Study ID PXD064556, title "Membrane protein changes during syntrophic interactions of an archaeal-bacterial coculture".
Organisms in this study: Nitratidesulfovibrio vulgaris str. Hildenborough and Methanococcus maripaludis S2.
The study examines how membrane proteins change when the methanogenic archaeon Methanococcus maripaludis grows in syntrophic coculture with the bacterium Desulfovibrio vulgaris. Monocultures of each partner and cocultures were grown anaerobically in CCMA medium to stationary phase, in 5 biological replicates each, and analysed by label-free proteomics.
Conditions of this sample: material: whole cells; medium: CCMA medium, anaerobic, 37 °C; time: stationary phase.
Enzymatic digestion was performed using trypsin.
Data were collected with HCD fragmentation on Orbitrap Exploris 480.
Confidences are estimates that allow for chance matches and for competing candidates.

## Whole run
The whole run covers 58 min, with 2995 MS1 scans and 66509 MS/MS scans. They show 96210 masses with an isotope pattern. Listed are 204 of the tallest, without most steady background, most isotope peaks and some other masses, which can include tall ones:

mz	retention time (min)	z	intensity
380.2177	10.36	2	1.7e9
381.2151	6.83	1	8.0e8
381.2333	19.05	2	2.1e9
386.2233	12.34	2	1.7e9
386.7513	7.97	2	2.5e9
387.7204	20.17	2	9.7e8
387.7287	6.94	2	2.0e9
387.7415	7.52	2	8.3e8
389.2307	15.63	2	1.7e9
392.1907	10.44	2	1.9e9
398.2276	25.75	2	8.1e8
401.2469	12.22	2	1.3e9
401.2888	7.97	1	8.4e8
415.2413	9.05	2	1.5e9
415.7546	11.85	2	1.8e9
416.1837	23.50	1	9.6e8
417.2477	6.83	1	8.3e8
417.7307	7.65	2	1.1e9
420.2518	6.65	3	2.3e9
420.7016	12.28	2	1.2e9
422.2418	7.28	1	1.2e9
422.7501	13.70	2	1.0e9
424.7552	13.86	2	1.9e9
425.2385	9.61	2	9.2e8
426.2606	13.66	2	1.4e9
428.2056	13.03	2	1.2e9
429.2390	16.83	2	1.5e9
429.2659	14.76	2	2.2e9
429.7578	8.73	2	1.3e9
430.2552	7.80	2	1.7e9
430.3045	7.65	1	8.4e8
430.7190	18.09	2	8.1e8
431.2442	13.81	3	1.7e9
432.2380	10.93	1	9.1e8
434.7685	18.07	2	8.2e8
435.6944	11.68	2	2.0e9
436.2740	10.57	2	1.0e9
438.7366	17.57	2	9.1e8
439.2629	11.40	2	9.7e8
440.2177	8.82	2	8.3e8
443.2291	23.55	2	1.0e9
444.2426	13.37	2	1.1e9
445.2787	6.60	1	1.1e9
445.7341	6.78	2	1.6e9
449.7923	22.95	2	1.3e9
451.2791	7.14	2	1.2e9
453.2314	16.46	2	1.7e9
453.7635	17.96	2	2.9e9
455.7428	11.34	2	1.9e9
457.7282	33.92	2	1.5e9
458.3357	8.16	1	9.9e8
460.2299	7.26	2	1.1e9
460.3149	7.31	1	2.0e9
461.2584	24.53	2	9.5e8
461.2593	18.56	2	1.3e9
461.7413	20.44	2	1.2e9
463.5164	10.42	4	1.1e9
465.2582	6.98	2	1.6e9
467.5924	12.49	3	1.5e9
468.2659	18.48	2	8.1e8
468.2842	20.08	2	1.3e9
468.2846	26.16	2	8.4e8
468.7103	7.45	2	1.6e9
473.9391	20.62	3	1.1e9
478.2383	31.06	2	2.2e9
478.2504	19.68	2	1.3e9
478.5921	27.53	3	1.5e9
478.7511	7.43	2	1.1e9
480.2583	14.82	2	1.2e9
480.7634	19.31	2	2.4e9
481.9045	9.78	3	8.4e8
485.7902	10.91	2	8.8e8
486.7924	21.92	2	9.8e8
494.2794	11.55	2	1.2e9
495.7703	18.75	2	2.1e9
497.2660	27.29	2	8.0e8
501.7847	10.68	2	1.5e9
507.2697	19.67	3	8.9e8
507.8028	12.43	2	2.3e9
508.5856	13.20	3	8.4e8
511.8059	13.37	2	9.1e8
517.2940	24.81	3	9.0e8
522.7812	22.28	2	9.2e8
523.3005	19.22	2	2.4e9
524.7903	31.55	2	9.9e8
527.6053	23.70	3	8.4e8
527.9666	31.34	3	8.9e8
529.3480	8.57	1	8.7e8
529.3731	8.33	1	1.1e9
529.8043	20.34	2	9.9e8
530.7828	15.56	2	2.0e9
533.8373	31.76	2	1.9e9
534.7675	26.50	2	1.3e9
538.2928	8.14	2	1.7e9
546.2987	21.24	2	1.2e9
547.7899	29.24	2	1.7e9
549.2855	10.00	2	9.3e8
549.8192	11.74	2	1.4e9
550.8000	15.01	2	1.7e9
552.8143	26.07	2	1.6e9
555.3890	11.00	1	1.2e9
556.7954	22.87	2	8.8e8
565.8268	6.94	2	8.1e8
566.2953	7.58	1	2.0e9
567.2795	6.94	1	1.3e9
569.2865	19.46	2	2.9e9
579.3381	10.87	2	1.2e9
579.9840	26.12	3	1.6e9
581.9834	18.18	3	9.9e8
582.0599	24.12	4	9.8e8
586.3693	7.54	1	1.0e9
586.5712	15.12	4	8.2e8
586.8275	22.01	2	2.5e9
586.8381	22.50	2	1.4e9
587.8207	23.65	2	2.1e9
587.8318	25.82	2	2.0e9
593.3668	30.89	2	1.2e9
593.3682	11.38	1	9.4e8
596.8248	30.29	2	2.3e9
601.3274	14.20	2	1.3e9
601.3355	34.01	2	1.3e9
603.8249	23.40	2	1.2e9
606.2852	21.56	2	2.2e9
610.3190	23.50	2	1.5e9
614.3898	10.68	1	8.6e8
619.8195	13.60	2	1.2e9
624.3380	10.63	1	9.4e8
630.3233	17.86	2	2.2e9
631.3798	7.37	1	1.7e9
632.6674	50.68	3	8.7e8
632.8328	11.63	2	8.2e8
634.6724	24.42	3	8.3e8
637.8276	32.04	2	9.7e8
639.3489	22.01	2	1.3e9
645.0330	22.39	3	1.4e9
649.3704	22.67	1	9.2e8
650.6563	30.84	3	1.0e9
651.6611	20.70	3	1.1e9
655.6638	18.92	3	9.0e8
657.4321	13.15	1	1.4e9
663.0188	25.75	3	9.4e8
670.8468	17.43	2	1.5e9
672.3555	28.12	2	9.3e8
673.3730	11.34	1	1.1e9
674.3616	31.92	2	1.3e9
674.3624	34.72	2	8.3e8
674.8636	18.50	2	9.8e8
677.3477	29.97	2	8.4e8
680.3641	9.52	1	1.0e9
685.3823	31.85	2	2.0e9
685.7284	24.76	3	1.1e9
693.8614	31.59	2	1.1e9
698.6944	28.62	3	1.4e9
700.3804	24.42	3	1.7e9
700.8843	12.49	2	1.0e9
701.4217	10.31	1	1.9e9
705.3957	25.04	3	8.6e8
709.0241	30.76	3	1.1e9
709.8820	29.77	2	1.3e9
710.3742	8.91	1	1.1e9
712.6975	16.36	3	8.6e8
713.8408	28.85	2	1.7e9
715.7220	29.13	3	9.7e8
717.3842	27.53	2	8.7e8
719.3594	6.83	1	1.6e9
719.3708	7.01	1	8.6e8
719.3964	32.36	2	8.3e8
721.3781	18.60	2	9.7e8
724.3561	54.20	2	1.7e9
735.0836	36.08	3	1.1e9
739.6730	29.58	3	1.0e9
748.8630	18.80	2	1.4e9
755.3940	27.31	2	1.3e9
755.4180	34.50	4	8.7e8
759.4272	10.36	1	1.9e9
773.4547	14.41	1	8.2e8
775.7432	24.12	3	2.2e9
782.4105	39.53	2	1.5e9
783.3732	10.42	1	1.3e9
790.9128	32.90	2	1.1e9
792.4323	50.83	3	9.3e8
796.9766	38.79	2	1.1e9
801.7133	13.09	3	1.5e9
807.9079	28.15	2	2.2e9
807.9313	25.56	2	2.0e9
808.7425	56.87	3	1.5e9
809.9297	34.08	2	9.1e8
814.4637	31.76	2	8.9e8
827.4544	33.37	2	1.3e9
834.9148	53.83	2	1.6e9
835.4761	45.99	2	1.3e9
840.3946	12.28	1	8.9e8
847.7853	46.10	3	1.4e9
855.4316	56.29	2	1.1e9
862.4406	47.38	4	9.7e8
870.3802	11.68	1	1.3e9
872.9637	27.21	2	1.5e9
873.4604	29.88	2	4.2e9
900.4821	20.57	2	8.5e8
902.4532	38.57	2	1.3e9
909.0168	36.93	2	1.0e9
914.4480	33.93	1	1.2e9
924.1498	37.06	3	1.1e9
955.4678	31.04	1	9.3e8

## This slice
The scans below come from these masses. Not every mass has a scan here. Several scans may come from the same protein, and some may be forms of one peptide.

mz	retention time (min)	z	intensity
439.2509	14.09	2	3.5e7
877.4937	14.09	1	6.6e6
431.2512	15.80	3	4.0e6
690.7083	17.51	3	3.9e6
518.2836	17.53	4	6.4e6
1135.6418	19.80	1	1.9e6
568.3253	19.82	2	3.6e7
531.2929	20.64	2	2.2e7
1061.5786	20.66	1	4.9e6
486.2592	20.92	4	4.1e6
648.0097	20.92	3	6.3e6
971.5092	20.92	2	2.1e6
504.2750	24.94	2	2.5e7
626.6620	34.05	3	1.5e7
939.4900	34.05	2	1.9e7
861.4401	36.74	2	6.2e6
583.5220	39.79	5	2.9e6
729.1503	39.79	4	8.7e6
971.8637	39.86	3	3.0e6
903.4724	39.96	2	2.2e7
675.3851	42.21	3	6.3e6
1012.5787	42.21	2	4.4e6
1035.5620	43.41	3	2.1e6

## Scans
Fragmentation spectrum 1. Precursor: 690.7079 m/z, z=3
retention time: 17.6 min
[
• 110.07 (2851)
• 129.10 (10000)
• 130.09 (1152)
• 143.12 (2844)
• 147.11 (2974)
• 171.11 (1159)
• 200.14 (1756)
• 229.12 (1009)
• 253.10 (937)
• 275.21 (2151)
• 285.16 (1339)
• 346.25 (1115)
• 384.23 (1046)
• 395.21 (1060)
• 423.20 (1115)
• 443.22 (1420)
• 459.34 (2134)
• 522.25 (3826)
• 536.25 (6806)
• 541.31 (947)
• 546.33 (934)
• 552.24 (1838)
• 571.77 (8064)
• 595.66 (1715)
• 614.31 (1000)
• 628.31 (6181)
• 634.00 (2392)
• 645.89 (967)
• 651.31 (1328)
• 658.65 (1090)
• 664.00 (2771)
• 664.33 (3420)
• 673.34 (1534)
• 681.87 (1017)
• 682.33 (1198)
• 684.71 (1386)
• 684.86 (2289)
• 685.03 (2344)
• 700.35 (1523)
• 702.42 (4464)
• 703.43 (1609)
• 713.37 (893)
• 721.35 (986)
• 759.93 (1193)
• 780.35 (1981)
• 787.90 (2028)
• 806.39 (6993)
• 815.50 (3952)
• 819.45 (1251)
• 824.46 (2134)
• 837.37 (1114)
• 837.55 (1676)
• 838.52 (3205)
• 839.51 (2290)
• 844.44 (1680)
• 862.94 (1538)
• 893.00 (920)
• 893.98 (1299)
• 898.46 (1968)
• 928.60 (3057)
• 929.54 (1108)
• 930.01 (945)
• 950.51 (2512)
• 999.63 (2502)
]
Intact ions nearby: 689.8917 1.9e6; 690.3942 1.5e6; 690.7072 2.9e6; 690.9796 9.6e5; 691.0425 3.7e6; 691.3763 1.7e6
Fragment matches: y1-H2O (129.10), b11 2+ (571.77), b16 2+ (806.39), b10 2+ (536.25), b12 2+ (628.31), y7 (702.42), y8 (815.50), y9 (928.60), y1 (147.11), immonium H (110.07), a2 (143.12), y18 2+ (950.51), y10 (999.63), y18 3+ (634.00), precursor-NH3 3+ (685.03), b13 2+ (684.86), y2 (275.21), y4 (459.34), y16 2+ (824.46), b7 (780.35), b18 2+ (898.46), b5 (552.24), int. AK (200.14), y17 3+ (595.66), b17 2+ (862.94), precursor-H2O 3+ (684.71), b6 (651.31), y15 2+ (759.93), b2 (171.11), y1-NH3 (130.09), y3 (346.25), b4 (423.20), b8 (837.37), a4 (395.21), int. EV (229.12), y13 2+ (645.89), int. DH (253.10), y17 2+ (893.00), b14 2+ (713.37)
Candidates:
#1 AVDHEVEGPHALIGADIAKK	99%
Protein: Ribonuclease Y (rny, Q728D2, Nitratidesulfovibrio vulgaris)

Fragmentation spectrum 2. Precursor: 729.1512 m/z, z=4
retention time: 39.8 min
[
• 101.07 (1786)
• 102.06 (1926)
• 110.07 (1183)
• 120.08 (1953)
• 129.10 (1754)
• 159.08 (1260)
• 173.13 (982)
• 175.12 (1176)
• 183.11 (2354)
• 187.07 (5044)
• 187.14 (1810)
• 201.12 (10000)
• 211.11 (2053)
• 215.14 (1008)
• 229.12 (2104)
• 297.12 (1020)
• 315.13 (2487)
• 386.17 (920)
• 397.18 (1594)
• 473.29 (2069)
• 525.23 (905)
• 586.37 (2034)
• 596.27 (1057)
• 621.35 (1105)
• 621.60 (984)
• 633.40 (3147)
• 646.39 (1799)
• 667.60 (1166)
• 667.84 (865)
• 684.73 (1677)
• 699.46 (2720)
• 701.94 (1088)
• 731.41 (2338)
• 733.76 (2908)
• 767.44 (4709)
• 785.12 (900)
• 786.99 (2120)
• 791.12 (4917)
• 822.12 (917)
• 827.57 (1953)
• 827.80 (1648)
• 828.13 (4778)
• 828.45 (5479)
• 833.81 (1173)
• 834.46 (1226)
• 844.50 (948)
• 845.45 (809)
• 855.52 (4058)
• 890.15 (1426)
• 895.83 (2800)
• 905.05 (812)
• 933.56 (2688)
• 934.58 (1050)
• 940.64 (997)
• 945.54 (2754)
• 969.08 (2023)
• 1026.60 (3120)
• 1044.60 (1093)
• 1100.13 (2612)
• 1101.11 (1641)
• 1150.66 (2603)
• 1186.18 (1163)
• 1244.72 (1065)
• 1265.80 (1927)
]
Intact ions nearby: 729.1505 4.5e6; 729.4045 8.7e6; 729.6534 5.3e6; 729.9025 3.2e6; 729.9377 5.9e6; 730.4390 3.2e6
Fragment matches: a2 (201.12), int. GE (187.07), y22 3+ (791.12), y21 3+ (767.44), y15 2+ (855.52), y11 2+ (633.40), y19 2+ (1026.60), y20 3+ (733.76), y25 3+ (895.83), y6 (699.46), y17 2+ (933.56), y20 2+ (1100.13), y21 2+ (1150.66), int. GEQ (315.13), y14 2+ (786.99), b2 (229.12), y4 (473.29), b2-H2O (211.11), y5 (586.37), y18 2+ (969.08), immonium F (120.08), y11 (1265.80), a1 (102.06), y18 3+ (646.39), immonium Q (101.07), y19 3+ (684.73), b4-H2O (397.18), int. GE-CO (159.08), immonium H (110.07), y1 (175.12), y23 3+ (833.81), y22 2+ (1186.18), y12 2+ (701.94), b6-H2O (596.27), int. GEQ-H2O (297.12), y8 (940.64), int. GEQA (386.17), b5-H2O (525.23), y16 2+ (905.05)
Candidates:
#1 EVGEQATFDAGVHGIHPDIIKLLGQLR	99%
Protein: Ribonuclease Y (rny, Q728D2, Nitratidesulfovibrio vulgaris)
Apparently also in the isolation window: TLSLVTLGVTDLAR (2+, m/z 729.94): b2 (215.14), y7 (731.41), y8 (844.50), y9 (945.54), y12 (1244.72)

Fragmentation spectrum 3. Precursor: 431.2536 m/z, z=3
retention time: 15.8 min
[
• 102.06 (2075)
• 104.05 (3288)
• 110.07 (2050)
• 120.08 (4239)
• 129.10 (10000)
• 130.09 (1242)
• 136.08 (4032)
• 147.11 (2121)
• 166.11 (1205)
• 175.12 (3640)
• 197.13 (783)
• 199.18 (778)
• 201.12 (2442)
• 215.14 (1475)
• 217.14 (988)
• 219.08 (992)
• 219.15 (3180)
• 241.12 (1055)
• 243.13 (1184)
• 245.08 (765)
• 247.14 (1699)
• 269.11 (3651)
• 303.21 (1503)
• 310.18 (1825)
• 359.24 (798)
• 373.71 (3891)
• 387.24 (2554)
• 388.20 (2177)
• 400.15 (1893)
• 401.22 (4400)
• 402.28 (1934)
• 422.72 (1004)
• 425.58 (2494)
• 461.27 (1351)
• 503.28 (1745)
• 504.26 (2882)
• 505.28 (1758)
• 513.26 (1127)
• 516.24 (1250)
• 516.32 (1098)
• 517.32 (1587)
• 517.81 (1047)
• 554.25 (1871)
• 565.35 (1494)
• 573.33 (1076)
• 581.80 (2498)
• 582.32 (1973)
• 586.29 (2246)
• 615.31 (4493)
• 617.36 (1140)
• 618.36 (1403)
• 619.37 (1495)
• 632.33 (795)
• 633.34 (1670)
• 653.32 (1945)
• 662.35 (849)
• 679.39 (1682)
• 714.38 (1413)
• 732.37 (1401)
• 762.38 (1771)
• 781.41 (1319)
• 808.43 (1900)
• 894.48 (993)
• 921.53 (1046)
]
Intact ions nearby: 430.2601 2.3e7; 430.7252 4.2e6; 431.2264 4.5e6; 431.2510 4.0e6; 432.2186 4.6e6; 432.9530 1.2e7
Fragment matches: immonium Y (136.08), y1 (175.12), precursor-NH3 3+ (425.58), immonium E (102.06), y9 2+ (582.32), y3 (402.28), y6 (808.43), int. NYVK (505.28), y5 (679.39), y2 (303.21), y4 (565.35), y7 2+ (461.27), y9-H2O 2+ (573.33), b2-NH3 (241.12), y7 (921.53), y5-NH3 (662.35)
Candidates:
#1 KELLENYVKR	99%
Protein: Ribonuclease Y (rny, Q728D2, Nitratidesulfovibrio vulgaris)
Apparently also in the isolation window: MHMLKVDEYK (3+, m/z 431.88): y1 (147.11), b2 (269.11), y2 (310.18), b3 (400.15), y4 (554.25), y5 (653.32), y6 (781.41)

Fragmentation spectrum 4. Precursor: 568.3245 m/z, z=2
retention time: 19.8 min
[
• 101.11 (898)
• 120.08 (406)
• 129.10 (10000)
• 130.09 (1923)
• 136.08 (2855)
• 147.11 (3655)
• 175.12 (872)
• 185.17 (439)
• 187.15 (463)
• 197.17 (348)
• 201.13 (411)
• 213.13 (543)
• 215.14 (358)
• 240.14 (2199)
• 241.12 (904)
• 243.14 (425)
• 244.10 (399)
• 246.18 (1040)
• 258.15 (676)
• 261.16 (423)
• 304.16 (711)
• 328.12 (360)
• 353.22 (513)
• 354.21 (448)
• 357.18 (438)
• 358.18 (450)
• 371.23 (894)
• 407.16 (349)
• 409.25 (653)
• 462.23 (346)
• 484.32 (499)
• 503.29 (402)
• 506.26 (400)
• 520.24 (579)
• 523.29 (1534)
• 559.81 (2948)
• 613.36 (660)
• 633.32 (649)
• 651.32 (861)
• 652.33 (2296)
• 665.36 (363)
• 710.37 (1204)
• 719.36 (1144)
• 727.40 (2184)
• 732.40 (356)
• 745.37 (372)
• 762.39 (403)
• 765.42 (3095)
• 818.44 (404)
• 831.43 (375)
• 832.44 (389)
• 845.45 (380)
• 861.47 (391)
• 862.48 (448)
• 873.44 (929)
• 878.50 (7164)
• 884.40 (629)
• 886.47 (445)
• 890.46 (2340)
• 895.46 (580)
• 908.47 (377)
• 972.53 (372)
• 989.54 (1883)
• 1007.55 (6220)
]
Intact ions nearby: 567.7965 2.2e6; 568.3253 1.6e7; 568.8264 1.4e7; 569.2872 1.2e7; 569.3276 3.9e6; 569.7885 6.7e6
Against scan 3, this peptide measures about 156.10 Da lighter. Shifted by that mass: that scan's y2 to 147.11 (y1 here), y3 to 246.18 (y2 here), y4 to 409.25 (y3 here), y5 to 523.29 (y4 here), y6 to 652.33 (y5 here).
Fragment matches: y1-H2O (129.10), y7 (878.50), y8 (1007.55), y1 (147.11), y6 (765.42), precursor-NH3 2+ (559.81), immonium Y (136.08), b7 (890.46), y5 (652.33), b2-H2O (240.14), b6 (727.40), y1-NH3 (130.09), b8 (989.54), y4 (523.29), b6-NH3 (710.37), y2 (246.18), b7-NH3 (873.44), b2-NH3 (241.12), a1 (101.11), b3 (371.23), b2 (258.15), b5 (613.36), y3 (409.25), int. LENY (520.24), b3-H2O (353.22), b4 (484.32), b3-NH3 (354.21), int. LEN (357.18), int. EN (244.10), y7-NH3 (861.47)
Candidates:
#1 KELLENYVK	99%
Protein: Ribonuclease Y (rny, Q728D2, Nitratidesulfovibrio vulgaris)

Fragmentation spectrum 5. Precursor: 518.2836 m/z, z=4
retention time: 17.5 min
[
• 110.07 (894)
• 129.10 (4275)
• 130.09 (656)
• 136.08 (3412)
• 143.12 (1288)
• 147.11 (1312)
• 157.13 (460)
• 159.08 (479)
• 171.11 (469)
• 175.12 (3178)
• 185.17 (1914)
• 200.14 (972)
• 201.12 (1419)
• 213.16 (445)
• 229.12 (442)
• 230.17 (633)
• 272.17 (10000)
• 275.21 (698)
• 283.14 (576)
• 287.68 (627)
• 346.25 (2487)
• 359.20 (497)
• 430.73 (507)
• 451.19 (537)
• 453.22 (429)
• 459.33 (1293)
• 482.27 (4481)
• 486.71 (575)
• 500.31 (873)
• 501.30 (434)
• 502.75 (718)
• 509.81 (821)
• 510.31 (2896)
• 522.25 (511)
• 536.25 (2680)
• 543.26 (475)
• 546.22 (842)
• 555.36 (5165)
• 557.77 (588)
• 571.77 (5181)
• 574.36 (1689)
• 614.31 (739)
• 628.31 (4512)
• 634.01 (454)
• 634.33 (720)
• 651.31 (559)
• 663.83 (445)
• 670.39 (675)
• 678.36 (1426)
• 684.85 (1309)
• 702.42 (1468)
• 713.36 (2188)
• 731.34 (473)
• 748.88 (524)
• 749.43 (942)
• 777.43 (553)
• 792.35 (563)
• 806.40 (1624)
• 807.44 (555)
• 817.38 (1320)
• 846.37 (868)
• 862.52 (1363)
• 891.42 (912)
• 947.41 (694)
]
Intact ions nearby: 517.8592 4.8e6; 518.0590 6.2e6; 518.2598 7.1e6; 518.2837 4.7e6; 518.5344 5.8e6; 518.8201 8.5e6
The same neutral mass as scan 1, at another charge and at about the same time. Shared peaks include that scan's b14 2+, b16 2+, y1, y2, y3, y4, y7 and y18 3+.
Fragment matches: b11 2+ (571.77), b12 2+ (628.31), y1-H2O (129.10), b10 2+ (536.25), y3 (346.25), b14 2+ (713.36), y5 (574.36), b16 2+ (806.40), y7 (702.42), y1 (147.11), b13 2+ (684.85), y4 (459.33), a2 (143.12), immonium H (110.07), y2 (275.21), y1-NH3 (130.09), y4 2+ (230.17), y5 2+ (287.68), b6 (651.31), b15 2+ (748.88), b2 (171.11), y18 3+ (634.01)
Candidates:
#1 AVDHEVEGPHALIGADIAKK	99%
Protein: Ribonuclease Y (rny, Q728D2, Nitratidesulfovibrio vulgaris)

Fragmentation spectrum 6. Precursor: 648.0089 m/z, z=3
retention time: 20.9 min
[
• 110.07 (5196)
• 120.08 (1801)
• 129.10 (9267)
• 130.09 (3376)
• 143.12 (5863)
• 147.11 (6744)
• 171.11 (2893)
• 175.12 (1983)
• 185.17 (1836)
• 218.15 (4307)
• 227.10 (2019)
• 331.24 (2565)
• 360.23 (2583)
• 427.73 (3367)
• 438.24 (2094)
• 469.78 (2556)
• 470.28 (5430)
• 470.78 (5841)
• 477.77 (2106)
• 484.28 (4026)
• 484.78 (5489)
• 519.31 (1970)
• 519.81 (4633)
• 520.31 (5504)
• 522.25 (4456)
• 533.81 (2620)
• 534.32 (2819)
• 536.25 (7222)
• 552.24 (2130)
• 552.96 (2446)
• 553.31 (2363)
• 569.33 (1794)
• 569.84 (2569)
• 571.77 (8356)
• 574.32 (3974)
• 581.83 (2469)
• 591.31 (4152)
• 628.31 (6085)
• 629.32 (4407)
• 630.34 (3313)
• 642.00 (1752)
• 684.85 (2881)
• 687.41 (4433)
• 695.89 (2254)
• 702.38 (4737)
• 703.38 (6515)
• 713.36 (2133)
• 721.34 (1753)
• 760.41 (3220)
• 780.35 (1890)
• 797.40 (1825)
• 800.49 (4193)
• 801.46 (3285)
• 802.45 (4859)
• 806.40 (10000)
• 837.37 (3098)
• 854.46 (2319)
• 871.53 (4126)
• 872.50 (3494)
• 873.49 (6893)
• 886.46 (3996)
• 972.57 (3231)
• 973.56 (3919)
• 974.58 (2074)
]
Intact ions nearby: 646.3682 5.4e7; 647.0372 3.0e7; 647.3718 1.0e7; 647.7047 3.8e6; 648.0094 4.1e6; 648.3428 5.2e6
Compared with scan 1, this peptide measures about 128.10 Da lighter. Recurring here: scan 1's b8, b10 2+, b11 2+, b12 2+, b13 2+, b14 2+, b16 2+ and y1. Shifted by that mass: that scan's y3 to 218.15 (y2 here), y4 to 331.24 (y3 here), y7 to 574.32 (y6 here), y8 to 687.41 (y7 here), y9 to 800.49 (y8 here).
Fragment matches: b16 2+ (806.40), y1-H2O (129.10), b11 2+ (571.77), b10 2+ (536.25), y1 (147.11), b12 2+ (628.31), a2 (143.12), immonium H (110.07), y7 (687.41), y2 (218.15), y8 (800.49), y17 3+ (591.31), y9 (871.53), y17 2+ (886.46), y6 (574.32), y1-NH3 (130.09), y15 2+ (760.41), b8 (837.37), b2 (171.11), b13 2+ (684.85), y3 (331.24), y12 2+ (581.83), y16 3+ (552.96), y14 2+ (695.89), b14 2+ (713.36), b5 (552.24), b7 (780.35), precursor-H2O 3+ (642.00)
Candidates:
#1 AVDHEVEGPHALIGADIAK	99%
Protein: Ribonuclease Y (rny, Q728D2, Nitratidesulfovibrio vulgaris)

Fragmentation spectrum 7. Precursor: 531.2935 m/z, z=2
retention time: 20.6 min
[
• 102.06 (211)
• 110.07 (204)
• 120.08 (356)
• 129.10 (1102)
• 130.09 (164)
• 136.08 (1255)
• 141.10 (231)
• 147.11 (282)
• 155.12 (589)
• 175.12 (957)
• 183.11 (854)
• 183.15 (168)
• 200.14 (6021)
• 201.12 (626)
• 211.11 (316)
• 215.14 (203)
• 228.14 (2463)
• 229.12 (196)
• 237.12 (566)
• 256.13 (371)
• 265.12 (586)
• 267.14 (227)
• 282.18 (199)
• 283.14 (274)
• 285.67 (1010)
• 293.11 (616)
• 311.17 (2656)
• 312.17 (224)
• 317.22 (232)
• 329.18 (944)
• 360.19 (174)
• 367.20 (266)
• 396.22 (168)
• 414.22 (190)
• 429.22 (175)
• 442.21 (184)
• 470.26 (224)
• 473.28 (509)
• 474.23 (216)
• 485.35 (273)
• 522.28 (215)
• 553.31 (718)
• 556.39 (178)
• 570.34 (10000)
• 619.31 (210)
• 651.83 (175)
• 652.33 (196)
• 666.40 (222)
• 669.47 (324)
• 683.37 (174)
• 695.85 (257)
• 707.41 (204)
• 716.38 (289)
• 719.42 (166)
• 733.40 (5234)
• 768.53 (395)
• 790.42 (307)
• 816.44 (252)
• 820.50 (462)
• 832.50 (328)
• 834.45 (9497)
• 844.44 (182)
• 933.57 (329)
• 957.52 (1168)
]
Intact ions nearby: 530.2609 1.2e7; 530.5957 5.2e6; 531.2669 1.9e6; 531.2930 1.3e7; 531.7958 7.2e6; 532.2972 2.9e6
Fragment matches: y5 (570.34), y7 (834.45), a2 (200.14), y6 (733.40), b3-H2O (311.17), b2 (228.14), immonium Y (136.08), y5 2+ (285.67), y1 (175.12), b3 (329.18), y5-NH3 (553.31), int. TY (265.12), int. TY-CO (237.12), y4 (473.28), b2-NH3 (211.11), y6-NH3 (716.38), int. PGQ (283.14), y6 2+ (367.20), y7-H2O (816.44), b4-H2O (474.23), precursor-H2O 2+ (522.28), int. LT (215.14), int. PGQI (396.22)
Candidates:
#1 NLTYPGQIR	99%
Protein: Ribonuclease Y (rny, Q728D2, Nitratidesulfovibrio vulgaris)

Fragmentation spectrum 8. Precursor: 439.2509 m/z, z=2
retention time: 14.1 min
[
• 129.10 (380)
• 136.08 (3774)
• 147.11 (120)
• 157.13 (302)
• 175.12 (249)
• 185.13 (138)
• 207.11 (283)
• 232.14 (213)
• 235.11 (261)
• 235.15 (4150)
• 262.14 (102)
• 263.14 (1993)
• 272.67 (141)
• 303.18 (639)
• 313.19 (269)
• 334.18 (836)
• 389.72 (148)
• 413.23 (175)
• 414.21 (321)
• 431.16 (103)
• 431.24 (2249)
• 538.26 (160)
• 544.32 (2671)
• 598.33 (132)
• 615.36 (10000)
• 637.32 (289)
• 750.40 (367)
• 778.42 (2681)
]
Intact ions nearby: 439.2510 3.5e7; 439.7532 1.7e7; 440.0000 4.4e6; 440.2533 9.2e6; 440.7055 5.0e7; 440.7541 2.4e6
Fragment matches: y6 (615.36), a2 (235.15), immonium Y (136.08), y7 (778.42), y5 (544.32), y4 (431.24), b2 (263.14), b3 (334.18), y3 (303.18), y4-NH3 (414.21), int. AI-CO (157.13), int. AIQ (313.19), y1 (175.12), y2 (232.14), y4-H2O (413.23), y7 2+ (389.72), y5 2+ (272.67), int. AI (185.13), y6-NH3 (598.33)
Candidates:
#1 VYAIQAGR	99%
Protein: Ribonuclease Y (rny, Q728D2, Nitratidesulfovibrio vulgaris)

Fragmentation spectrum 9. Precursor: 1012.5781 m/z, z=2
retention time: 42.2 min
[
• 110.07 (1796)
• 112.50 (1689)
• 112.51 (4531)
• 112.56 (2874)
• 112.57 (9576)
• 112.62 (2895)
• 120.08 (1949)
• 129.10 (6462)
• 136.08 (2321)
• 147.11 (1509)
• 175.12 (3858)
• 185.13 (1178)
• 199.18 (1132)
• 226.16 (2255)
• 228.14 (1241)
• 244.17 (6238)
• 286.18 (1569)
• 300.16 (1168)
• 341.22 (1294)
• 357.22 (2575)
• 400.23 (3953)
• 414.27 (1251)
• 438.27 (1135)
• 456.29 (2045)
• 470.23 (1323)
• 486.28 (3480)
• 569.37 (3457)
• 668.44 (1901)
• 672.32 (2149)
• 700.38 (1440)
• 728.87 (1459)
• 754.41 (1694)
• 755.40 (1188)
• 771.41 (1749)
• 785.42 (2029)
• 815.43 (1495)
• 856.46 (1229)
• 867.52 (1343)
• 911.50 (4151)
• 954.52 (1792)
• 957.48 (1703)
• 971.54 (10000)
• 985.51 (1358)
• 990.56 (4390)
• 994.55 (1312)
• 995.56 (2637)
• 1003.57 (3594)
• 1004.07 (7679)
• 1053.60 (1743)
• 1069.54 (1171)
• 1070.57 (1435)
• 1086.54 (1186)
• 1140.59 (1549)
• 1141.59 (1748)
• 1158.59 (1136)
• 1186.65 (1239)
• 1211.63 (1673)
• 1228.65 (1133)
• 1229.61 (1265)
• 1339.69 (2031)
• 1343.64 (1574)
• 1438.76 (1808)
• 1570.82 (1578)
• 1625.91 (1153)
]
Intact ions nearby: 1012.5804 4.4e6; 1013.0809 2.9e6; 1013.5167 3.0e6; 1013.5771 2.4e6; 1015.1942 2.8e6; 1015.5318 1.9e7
Fragment matches: y10 (971.54), precursor-NH3 2+ (1004.07), y4 (400.23), y1 (175.12), precursor-H2O 2+ (1003.57), y10 2+ (486.28), b6 (569.37), b4 (357.22), b5 (456.29), y14-NH3 (1339.69), b7 (668.44), y15-NH3 (1438.76), y10-NH3 (954.52), y12-NH3 M+1 (1141.59), b11 (1053.60), y8-NH3 (754.41), y13-NH3 (1211.63), b3 (286.18), y12-NH3 (1140.59), int. LVQ (341.22), int. VQ (228.14), int. AL (185.13), y11-NH3 (1069.54), b5-H2O (438.27), y13 (1228.65)
Candidates:
#1 TALAVLVQAADSISGARPGAR	99%
Protein: Ribonuclease Y (rny, Q728D2, Nitratidesulfovibrio vulgaris)

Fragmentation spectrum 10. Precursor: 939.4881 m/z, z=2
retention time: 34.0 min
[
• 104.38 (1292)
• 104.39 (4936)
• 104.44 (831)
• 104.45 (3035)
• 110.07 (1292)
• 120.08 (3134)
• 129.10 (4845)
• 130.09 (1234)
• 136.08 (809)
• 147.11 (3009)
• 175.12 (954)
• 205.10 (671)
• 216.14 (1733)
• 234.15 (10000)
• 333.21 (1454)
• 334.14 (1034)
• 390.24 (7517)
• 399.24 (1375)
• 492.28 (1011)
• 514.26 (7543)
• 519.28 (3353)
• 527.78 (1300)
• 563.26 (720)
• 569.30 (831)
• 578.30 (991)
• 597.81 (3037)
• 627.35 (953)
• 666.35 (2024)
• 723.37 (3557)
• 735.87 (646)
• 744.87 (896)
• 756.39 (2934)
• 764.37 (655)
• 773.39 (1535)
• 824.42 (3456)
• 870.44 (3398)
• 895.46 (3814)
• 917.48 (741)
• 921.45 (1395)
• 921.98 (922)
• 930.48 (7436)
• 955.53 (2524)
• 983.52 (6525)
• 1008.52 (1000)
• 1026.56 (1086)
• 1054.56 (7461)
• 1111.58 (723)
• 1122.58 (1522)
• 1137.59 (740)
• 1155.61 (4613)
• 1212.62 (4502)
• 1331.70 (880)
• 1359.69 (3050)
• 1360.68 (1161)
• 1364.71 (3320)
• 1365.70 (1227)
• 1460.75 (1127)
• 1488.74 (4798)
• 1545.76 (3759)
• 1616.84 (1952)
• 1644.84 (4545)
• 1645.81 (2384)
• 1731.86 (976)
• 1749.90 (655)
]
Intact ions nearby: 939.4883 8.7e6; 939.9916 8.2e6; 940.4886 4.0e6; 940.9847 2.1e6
Fragment matches: y2 (234.15), b4 (514.26), y4 (390.24), b9 (1054.56), precursor-H2O 2+ (930.48), b8 (983.52), y1-H2O (129.10), b13 (1488.74), b10 (1155.61), b15 (1644.84), b11 (1212.62), y9 (895.46), b14 (1545.76), y7 (723.37), y8 (824.42), b7 (870.44), y5 (519.28), y13 (1364.71), immonium F (120.08), b12 (1359.69), b11-H2O 2+ (597.81), y1 (147.11), b6 (756.39), a8 (955.53), y6 (666.35), a15 (1616.84), y2-H2O (216.14), b14 2+ (773.39), y11 (1122.58), y3 (333.21), b3 (399.24), b9 2+ (527.78), y1-NH3 (130.09), a13 (1460.75), a9 (1026.56), int. GFE (334.14), b10 2+ (578.30), b16 (1731.86), b5 (627.35), b13 2+ (744.87), a12 (1331.70), b10-H2O 2+ (569.30), b10-H2O (1137.59), int. GF (205.10), b14-H2O 2+ (764.37), b13-H2O 2+ (735.87)
Candidates:
#1 RLEDLENIATGFEGVSK	99%
Protein: Ribonuclease Y (rny, Q728D2, Nitratidesulfovibrio vulgaris)

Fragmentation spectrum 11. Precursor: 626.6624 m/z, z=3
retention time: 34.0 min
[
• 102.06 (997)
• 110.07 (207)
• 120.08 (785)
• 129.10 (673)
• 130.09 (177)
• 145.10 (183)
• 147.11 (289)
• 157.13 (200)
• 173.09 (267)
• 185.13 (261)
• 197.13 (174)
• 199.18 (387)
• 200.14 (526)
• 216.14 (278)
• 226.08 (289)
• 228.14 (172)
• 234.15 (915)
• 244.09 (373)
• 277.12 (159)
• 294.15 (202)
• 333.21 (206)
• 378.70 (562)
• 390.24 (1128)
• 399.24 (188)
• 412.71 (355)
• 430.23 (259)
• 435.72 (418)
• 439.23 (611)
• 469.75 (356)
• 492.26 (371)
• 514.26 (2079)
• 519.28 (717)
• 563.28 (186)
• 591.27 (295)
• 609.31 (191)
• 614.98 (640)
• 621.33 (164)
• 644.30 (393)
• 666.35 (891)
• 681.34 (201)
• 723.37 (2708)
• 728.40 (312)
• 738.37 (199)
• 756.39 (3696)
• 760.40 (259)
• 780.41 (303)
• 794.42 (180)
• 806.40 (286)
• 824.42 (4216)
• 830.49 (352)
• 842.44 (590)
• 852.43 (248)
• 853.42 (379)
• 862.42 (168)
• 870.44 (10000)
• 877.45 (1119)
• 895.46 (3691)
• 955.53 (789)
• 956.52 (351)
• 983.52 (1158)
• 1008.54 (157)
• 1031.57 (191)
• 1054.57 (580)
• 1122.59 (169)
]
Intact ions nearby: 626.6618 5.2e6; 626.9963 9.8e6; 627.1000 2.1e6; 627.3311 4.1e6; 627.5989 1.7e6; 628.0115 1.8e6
Same neutral mass as scan 10, in a different charge state and at about the same time. The peaks in common include that scan's y3, y4, y5, y6, y7, y8, y9 and y11.
Fragment matches: b7 (870.44), y8 (824.42), b6 (756.39), y9 (895.46), y7 (723.37), b4 (514.26), b8 (983.52), y4 (390.24), y9-H2O (877.45), immonium E (102.06), y2 (234.15), y6 (666.35), a8 (955.53), immonium F (120.08), y5 (519.28), y1-H2O (129.10), y9-H2O 2+ (439.23), a7 (842.44), b9 (1054.57), b6 2+ (378.70), int. NI-CO (200.14), b7 2+ (435.72), int. EN (244.09), b8 2+ (492.26), y8 2+ (412.71), a6 (728.40), y1 (147.11), int. EN-H2O (226.08), y8-H2O (806.40), y2-H2O (216.14), int. AT (173.09), int. IA (185.13), b7-H2O (852.43), y3 (333.21), int. IA-CO (157.13), b6-H2O (738.37), b3 (399.24), int. AT-CO (145.10), y1-NH3 (130.09), int. NI (228.14), y11 (1122.59), int. FE (277.12), y10 (1008.54)
Candidates:
#1 RLEDLENIATGFEGVSK	99%
Protein: Ribonuclease Y (rny, Q728D2, Nitratidesulfovibrio vulgaris)

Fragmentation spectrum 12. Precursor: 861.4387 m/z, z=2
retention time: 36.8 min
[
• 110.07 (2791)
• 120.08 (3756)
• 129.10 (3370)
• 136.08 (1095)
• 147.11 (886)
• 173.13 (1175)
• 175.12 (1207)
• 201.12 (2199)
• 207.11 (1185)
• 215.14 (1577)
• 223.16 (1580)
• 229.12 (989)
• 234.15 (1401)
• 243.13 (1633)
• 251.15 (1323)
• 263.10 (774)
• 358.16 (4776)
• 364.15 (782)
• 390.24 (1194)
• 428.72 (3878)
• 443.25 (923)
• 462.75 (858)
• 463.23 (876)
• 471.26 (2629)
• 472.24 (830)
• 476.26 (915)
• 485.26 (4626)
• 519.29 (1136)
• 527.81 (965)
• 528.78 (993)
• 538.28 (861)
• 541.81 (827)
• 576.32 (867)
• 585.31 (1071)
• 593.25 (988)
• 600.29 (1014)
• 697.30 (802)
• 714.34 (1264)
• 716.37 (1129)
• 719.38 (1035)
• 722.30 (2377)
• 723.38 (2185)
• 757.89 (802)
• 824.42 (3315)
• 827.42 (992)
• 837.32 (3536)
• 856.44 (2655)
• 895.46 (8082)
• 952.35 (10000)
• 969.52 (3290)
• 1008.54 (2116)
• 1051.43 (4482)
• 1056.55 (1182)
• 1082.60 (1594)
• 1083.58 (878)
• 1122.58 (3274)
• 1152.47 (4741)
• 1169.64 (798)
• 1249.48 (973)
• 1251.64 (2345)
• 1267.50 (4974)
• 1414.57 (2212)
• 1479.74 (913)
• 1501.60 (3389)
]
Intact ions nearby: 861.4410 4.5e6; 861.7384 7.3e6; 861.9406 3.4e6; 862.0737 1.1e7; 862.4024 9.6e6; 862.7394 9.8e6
Against scan 10, this peptide measures about 156.10 Da lighter. Shared peaks include that scan's y1, y2, y4, y5, y7, y8, y9 and y11. Shifted by that mass: scan 10's b3 to 243.13 (b2 here), b4 to 358.16 (b3 here), b6 to 600.29 (b5 here), b7 to 714.34 (b6 here), b8 to 827.42 (b7 here).
Fragment matches: y9 (895.46), b3 (358.16), immonium F (120.08), y1-H2O (129.10), y8 (824.42), y11 (1122.58), y12 (1251.64), y7 (723.38), y10 (1008.54), b2 (243.13), a2 (215.14), y2 (234.15), b6 (714.34), y4 (390.24), y5 (519.29), b5 (600.29), b7 (827.42), y14 (1479.74), y1 (147.11), b6-NH3 (697.30)
Candidates:
#1 LEDLENIATGFEGVSK	99%
Protein: Ribonuclease Y (rny, Q728D2, Nitratidesulfovibrio vulgaris)

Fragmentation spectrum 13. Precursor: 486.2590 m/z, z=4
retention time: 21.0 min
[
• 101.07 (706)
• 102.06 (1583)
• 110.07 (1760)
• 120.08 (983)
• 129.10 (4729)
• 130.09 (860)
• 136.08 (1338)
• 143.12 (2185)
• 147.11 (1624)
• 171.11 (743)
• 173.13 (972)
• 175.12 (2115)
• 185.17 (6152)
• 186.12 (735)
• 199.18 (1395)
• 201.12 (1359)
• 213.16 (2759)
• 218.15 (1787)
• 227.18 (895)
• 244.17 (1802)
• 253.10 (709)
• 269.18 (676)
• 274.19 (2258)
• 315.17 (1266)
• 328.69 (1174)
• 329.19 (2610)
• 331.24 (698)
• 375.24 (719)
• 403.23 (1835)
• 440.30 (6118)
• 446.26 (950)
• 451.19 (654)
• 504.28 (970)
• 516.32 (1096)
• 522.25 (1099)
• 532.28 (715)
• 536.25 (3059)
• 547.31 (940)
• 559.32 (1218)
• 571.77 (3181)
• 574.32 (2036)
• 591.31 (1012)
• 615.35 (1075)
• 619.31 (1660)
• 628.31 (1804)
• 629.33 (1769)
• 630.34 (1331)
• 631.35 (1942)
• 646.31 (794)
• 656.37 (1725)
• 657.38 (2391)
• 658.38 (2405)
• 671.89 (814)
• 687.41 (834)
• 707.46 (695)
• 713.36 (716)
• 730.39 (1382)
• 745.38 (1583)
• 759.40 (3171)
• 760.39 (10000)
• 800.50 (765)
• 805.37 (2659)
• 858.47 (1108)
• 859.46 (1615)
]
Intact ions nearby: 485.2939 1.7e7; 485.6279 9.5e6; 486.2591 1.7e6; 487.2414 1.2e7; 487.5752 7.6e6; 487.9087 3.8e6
The same neutral mass as scan 6, in a different charge state and at about the same time. The peaks in common include that scan's b12 2+, b14 2+, y1, y2, y3, y6, y7 and y17 3+.
Fragment matches: y1-H2O (129.10), b11 2+ (571.77), b10 2+ (536.25), a2 (143.12), y6 (574.32), b12 2+ (628.31), y2 (218.15), immonium H (110.07), b12-H2O 2+ (619.31), y1 (147.11), immonium E (102.06), y2-NH3 (201.12), y17 3+ (591.31), y4 (446.26), y1-NH3 (130.09), y7 (687.41), b2 (171.11), b14 2+ (713.36), y3 (331.24)
Candidates:
#1 AVDHEVEGPHALIGADIAK	99%
Protein: Ribonuclease Y (rny, Q728D2, Nitratidesulfovibrio vulgaris)
Apparently also in the isolation window: LLVDAGEVR (2+, m/z 486.28): y1 (175.12), b2 (227.18), y2 (274.19), y3 (403.23), y6 (646.31), y7 (745.38), y8 (858.47)

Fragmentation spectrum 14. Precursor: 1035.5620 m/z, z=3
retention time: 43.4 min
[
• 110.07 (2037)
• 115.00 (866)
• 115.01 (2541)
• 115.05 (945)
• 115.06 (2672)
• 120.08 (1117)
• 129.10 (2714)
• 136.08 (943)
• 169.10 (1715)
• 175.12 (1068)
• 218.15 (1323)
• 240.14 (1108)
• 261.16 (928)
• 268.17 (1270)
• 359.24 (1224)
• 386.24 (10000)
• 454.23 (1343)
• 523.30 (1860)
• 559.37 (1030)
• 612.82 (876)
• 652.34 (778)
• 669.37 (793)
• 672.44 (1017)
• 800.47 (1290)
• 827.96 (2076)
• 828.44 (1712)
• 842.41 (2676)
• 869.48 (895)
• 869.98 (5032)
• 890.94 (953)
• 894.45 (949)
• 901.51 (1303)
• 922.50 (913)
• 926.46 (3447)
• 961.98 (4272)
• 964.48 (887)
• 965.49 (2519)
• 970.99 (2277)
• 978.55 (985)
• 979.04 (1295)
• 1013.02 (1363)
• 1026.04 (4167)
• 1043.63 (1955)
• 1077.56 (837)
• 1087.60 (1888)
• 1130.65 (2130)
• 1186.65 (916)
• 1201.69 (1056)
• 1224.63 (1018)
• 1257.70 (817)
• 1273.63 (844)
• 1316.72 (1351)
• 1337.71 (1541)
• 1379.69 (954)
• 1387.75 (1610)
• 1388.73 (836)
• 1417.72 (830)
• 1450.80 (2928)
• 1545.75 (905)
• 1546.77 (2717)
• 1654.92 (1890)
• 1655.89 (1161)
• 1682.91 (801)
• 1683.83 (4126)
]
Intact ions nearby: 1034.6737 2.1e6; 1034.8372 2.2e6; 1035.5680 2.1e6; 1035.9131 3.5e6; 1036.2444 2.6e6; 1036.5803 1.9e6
Fragment matches: no ion series assigned
Candidates: none found
Some peaks fit a peptide that may have been co-isolated: LFIGTGKYGTDALIPAVADASGSQVITVALR (3+, m/z 1035.57): y1 (175.12), b2 (261.16), y6 (672.44), y11 (1130.65), y12 (1201.69), b12 (1224.63), y13 (1316.72), b13 (1337.71), y14 (1387.75), b14 (1450.80), y17 (1654.92)

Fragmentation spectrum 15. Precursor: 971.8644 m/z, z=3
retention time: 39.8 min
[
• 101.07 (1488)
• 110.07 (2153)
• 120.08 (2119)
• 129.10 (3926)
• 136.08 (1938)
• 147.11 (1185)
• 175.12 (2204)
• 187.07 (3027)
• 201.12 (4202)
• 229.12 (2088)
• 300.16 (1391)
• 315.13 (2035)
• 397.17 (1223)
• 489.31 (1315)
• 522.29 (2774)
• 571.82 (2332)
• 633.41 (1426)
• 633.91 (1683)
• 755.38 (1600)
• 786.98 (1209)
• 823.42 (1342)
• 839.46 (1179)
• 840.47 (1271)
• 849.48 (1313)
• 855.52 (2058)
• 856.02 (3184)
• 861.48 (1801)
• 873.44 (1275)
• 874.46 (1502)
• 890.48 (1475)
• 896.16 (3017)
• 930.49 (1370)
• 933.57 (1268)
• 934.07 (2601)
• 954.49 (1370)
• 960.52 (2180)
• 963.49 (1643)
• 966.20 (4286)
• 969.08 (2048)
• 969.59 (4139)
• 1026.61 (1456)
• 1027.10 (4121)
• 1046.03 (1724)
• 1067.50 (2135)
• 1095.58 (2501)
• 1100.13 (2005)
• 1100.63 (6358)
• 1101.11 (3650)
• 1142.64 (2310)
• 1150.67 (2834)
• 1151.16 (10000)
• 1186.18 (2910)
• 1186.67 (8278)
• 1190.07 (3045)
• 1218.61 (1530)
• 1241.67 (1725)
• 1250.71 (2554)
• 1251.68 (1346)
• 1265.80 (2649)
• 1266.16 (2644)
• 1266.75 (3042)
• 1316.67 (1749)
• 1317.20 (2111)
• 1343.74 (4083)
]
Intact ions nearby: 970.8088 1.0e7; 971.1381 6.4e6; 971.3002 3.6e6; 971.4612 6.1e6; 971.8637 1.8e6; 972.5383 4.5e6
Same neutral mass as scan 2, in a different charge state and at about the same time. Shared peaks include scan 2's y14 2+, y15 2+, y17 2+, y18 2+, y19 2+, y20 2+, y21 2+ and y22 2+.
Fragment matches: precursor-NH3 3+ (966.20), a2 (201.12), y18 2+ M+1 (969.59), y15 2+ M+1 (856.02), y22 2+ (1186.18), y21 2+ (1150.67), y11 (1265.80), y17 2+ M+1 (934.07), y1 (175.12), immonium H (110.07), immonium F (120.08), b2 (229.12), y15 2+ (855.52), y18 2+ (969.08), int. GEQ (315.13), y20 2+ (1100.13), y23-NH3 2+ (1241.67), y11 2+ M+1 (633.91), immonium Q (101.07), y19 2+ (1026.61), y11 2+ (633.41), b17 2+ (873.44), y17 2+ (933.57), b4-H2O (397.17), y14 2+ (786.98)
Candidates:
#1 EVGEQATFDAGVHGIHPDIIKLLGQLR	90%
Protein: Ribonuclease Y (rny, Q728D2, Nitratidesulfovibrio vulgaris)

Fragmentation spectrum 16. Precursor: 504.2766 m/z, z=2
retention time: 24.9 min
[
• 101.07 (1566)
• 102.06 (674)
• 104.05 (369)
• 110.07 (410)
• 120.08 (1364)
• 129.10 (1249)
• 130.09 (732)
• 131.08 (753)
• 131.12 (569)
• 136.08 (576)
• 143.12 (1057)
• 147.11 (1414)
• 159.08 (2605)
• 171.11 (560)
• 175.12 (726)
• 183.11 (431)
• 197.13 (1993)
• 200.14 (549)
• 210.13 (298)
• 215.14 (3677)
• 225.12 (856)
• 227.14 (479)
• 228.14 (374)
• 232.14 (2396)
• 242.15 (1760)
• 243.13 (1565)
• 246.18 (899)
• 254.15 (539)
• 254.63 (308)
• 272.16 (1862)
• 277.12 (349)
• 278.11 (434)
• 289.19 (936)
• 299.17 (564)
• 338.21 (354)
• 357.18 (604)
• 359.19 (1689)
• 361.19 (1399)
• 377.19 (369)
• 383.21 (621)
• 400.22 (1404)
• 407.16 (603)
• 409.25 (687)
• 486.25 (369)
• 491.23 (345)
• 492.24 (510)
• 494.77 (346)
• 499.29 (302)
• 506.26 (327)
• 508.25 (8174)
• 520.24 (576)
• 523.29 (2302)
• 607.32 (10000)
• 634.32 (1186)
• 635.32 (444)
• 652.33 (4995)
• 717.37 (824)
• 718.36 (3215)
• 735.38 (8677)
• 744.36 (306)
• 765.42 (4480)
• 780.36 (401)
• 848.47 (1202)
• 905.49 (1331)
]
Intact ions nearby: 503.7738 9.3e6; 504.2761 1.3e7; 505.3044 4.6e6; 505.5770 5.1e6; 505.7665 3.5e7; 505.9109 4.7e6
Against scan 4, the neutral mass is about 128.10 Da lighter. The peaks in common include that scan's y1, y2, y3, y4, y5 and y6. Moved by the same mass: scan 4's b3 to 243.13 (b2 here).
Fragment matches: y5 (652.33), y6 (765.42), a2 (215.14), y4 (523.29), b2 (243.13), y1 (147.11), y1-H2O (129.10), y5-H2O (634.32), y2 (246.18), b2-H2O (225.12), y1-NH3 (130.09), y3 (409.25), a1 (102.06), y6 2+ (383.21), int. LEN (357.18), int. ENY (407.16), int. LENY (520.24), immonium Y (136.08), int. NYV (377.19), b3-H2O (338.21), y4-NH3 (506.26), b6-H2O (744.36)
Candidates:
#1 ELLENYVK	99%
Protein: Ribonuclease Y (rny, Q728D2, Nitratidesulfovibrio vulgaris)

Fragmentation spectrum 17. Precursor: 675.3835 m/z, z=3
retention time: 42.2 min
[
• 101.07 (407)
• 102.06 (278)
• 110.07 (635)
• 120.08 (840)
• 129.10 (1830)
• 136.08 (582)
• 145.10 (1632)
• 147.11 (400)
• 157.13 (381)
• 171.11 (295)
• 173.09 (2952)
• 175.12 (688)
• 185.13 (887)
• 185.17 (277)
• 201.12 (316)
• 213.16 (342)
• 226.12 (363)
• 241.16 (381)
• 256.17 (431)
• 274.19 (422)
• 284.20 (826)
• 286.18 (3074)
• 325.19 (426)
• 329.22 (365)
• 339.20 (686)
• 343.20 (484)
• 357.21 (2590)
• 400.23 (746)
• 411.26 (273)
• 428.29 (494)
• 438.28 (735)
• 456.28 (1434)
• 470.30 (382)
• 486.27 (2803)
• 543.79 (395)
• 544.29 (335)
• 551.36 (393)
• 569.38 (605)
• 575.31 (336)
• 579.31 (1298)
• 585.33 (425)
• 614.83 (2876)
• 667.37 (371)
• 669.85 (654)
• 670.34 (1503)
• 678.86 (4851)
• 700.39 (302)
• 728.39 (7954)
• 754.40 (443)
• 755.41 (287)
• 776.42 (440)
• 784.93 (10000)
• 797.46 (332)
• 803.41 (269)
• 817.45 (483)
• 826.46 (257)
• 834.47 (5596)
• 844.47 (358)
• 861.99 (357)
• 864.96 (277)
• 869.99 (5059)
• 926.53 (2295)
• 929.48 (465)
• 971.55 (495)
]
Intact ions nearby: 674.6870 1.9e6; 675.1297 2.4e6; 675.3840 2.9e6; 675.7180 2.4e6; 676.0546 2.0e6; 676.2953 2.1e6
Same neutral mass as scan 9, at another charge and at about the same time. The peaks in common include that scan's b3, b4, b5, y1, y4, y10 and y10 2+.
Fragment matches: y16 2+ (784.93), y15 2+ (728.39), y17 2+ (834.47), y18 2+ (869.99), y14 2+ (678.86), b3 (286.18), b2 (173.09), y13 2+ (614.83), y10 2+ (486.27), b4 (357.21), y19 2+ (926.53), a2 (145.10), y14-NH3 2+ (670.34), b5 (456.28), y12 2+ (579.31), int. AL (185.13), int. LAV (284.20), y4 (400.23), b5-H2O (438.28), y1 (175.12), b4-H2O (339.20), y14-H2O 2+ (669.85), y10 (971.55), a5 (428.29), y8-NH3 (754.40), y16-NH3 2+ (776.42), int. ALA (256.17), immonium Q (101.07), y11 2+ (543.79), b6-H2O (551.36), int. AL-CO (157.13), y7-NH3 (667.37), a4 (329.22), int. PGA (226.12), int. VL (213.16), int. SI (201.12), int. AV (171.11), int. VL-CO (185.17)
Candidates:
#1 TALAVLVQAADSISGARPGAR	99%
Protein: Ribonuclease Y (rny, Q728D2, Nitratidesulfovibrio vulgaris)

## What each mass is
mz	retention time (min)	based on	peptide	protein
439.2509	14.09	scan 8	VYAIQAGR	rny
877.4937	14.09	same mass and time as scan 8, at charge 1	VYAIQAGR	rny
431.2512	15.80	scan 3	KELLENYVKR	rny
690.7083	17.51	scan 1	AVDHEVEGPHALIGADIAKK	rny
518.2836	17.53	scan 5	AVDHEVEGPHALIGADIAKK	rny
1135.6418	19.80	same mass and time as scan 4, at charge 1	KELLENYVK	rny
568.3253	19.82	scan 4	KELLENYVK	rny
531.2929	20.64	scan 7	NLTYPGQIR	rny
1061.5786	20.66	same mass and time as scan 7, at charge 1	NLTYPGQIR	rny
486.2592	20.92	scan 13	AVDHEVEGPHALIGADIAK	rny
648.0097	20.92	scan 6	AVDHEVEGPHALIGADIAK	rny
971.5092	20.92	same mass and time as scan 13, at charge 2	AVDHEVEGPHALIGADIAK	rny
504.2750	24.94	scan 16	ELLENYVK	rny
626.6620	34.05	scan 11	RLEDLENIATGFEGVSK	rny
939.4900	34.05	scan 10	RLEDLENIATGFEGVSK	rny
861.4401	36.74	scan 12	LEDLENIATGFEGVSK	rny
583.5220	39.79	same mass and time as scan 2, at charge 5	EVGEQATFDAGVHGIHPDIIKLLGQLR	rny
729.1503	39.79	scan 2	EVGEQATFDAGVHGIHPDIIKLLGQLR	rny
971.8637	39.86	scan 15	EVGEQATFDAGVHGIHPDIIKLLGQLR	rny
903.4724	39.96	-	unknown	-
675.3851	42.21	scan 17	TALAVLVQAADSISGARPGAR	rny
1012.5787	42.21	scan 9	TALAVLVQAADSISGARPGAR	rny
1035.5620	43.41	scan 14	unknown	-

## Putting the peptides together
- Scans 1, 2, 3, 4, 5, 6, 7, 8, 9, 10, 11, 12, 13, 15, 16 and 17: 11 peptides of Ribonuclease Y (rny, Q728D2, Nitratidesulfovibrio vulgaris). These scans cover residues 300-326, 372-391, 413-467 and 497-505 of its 519 residues.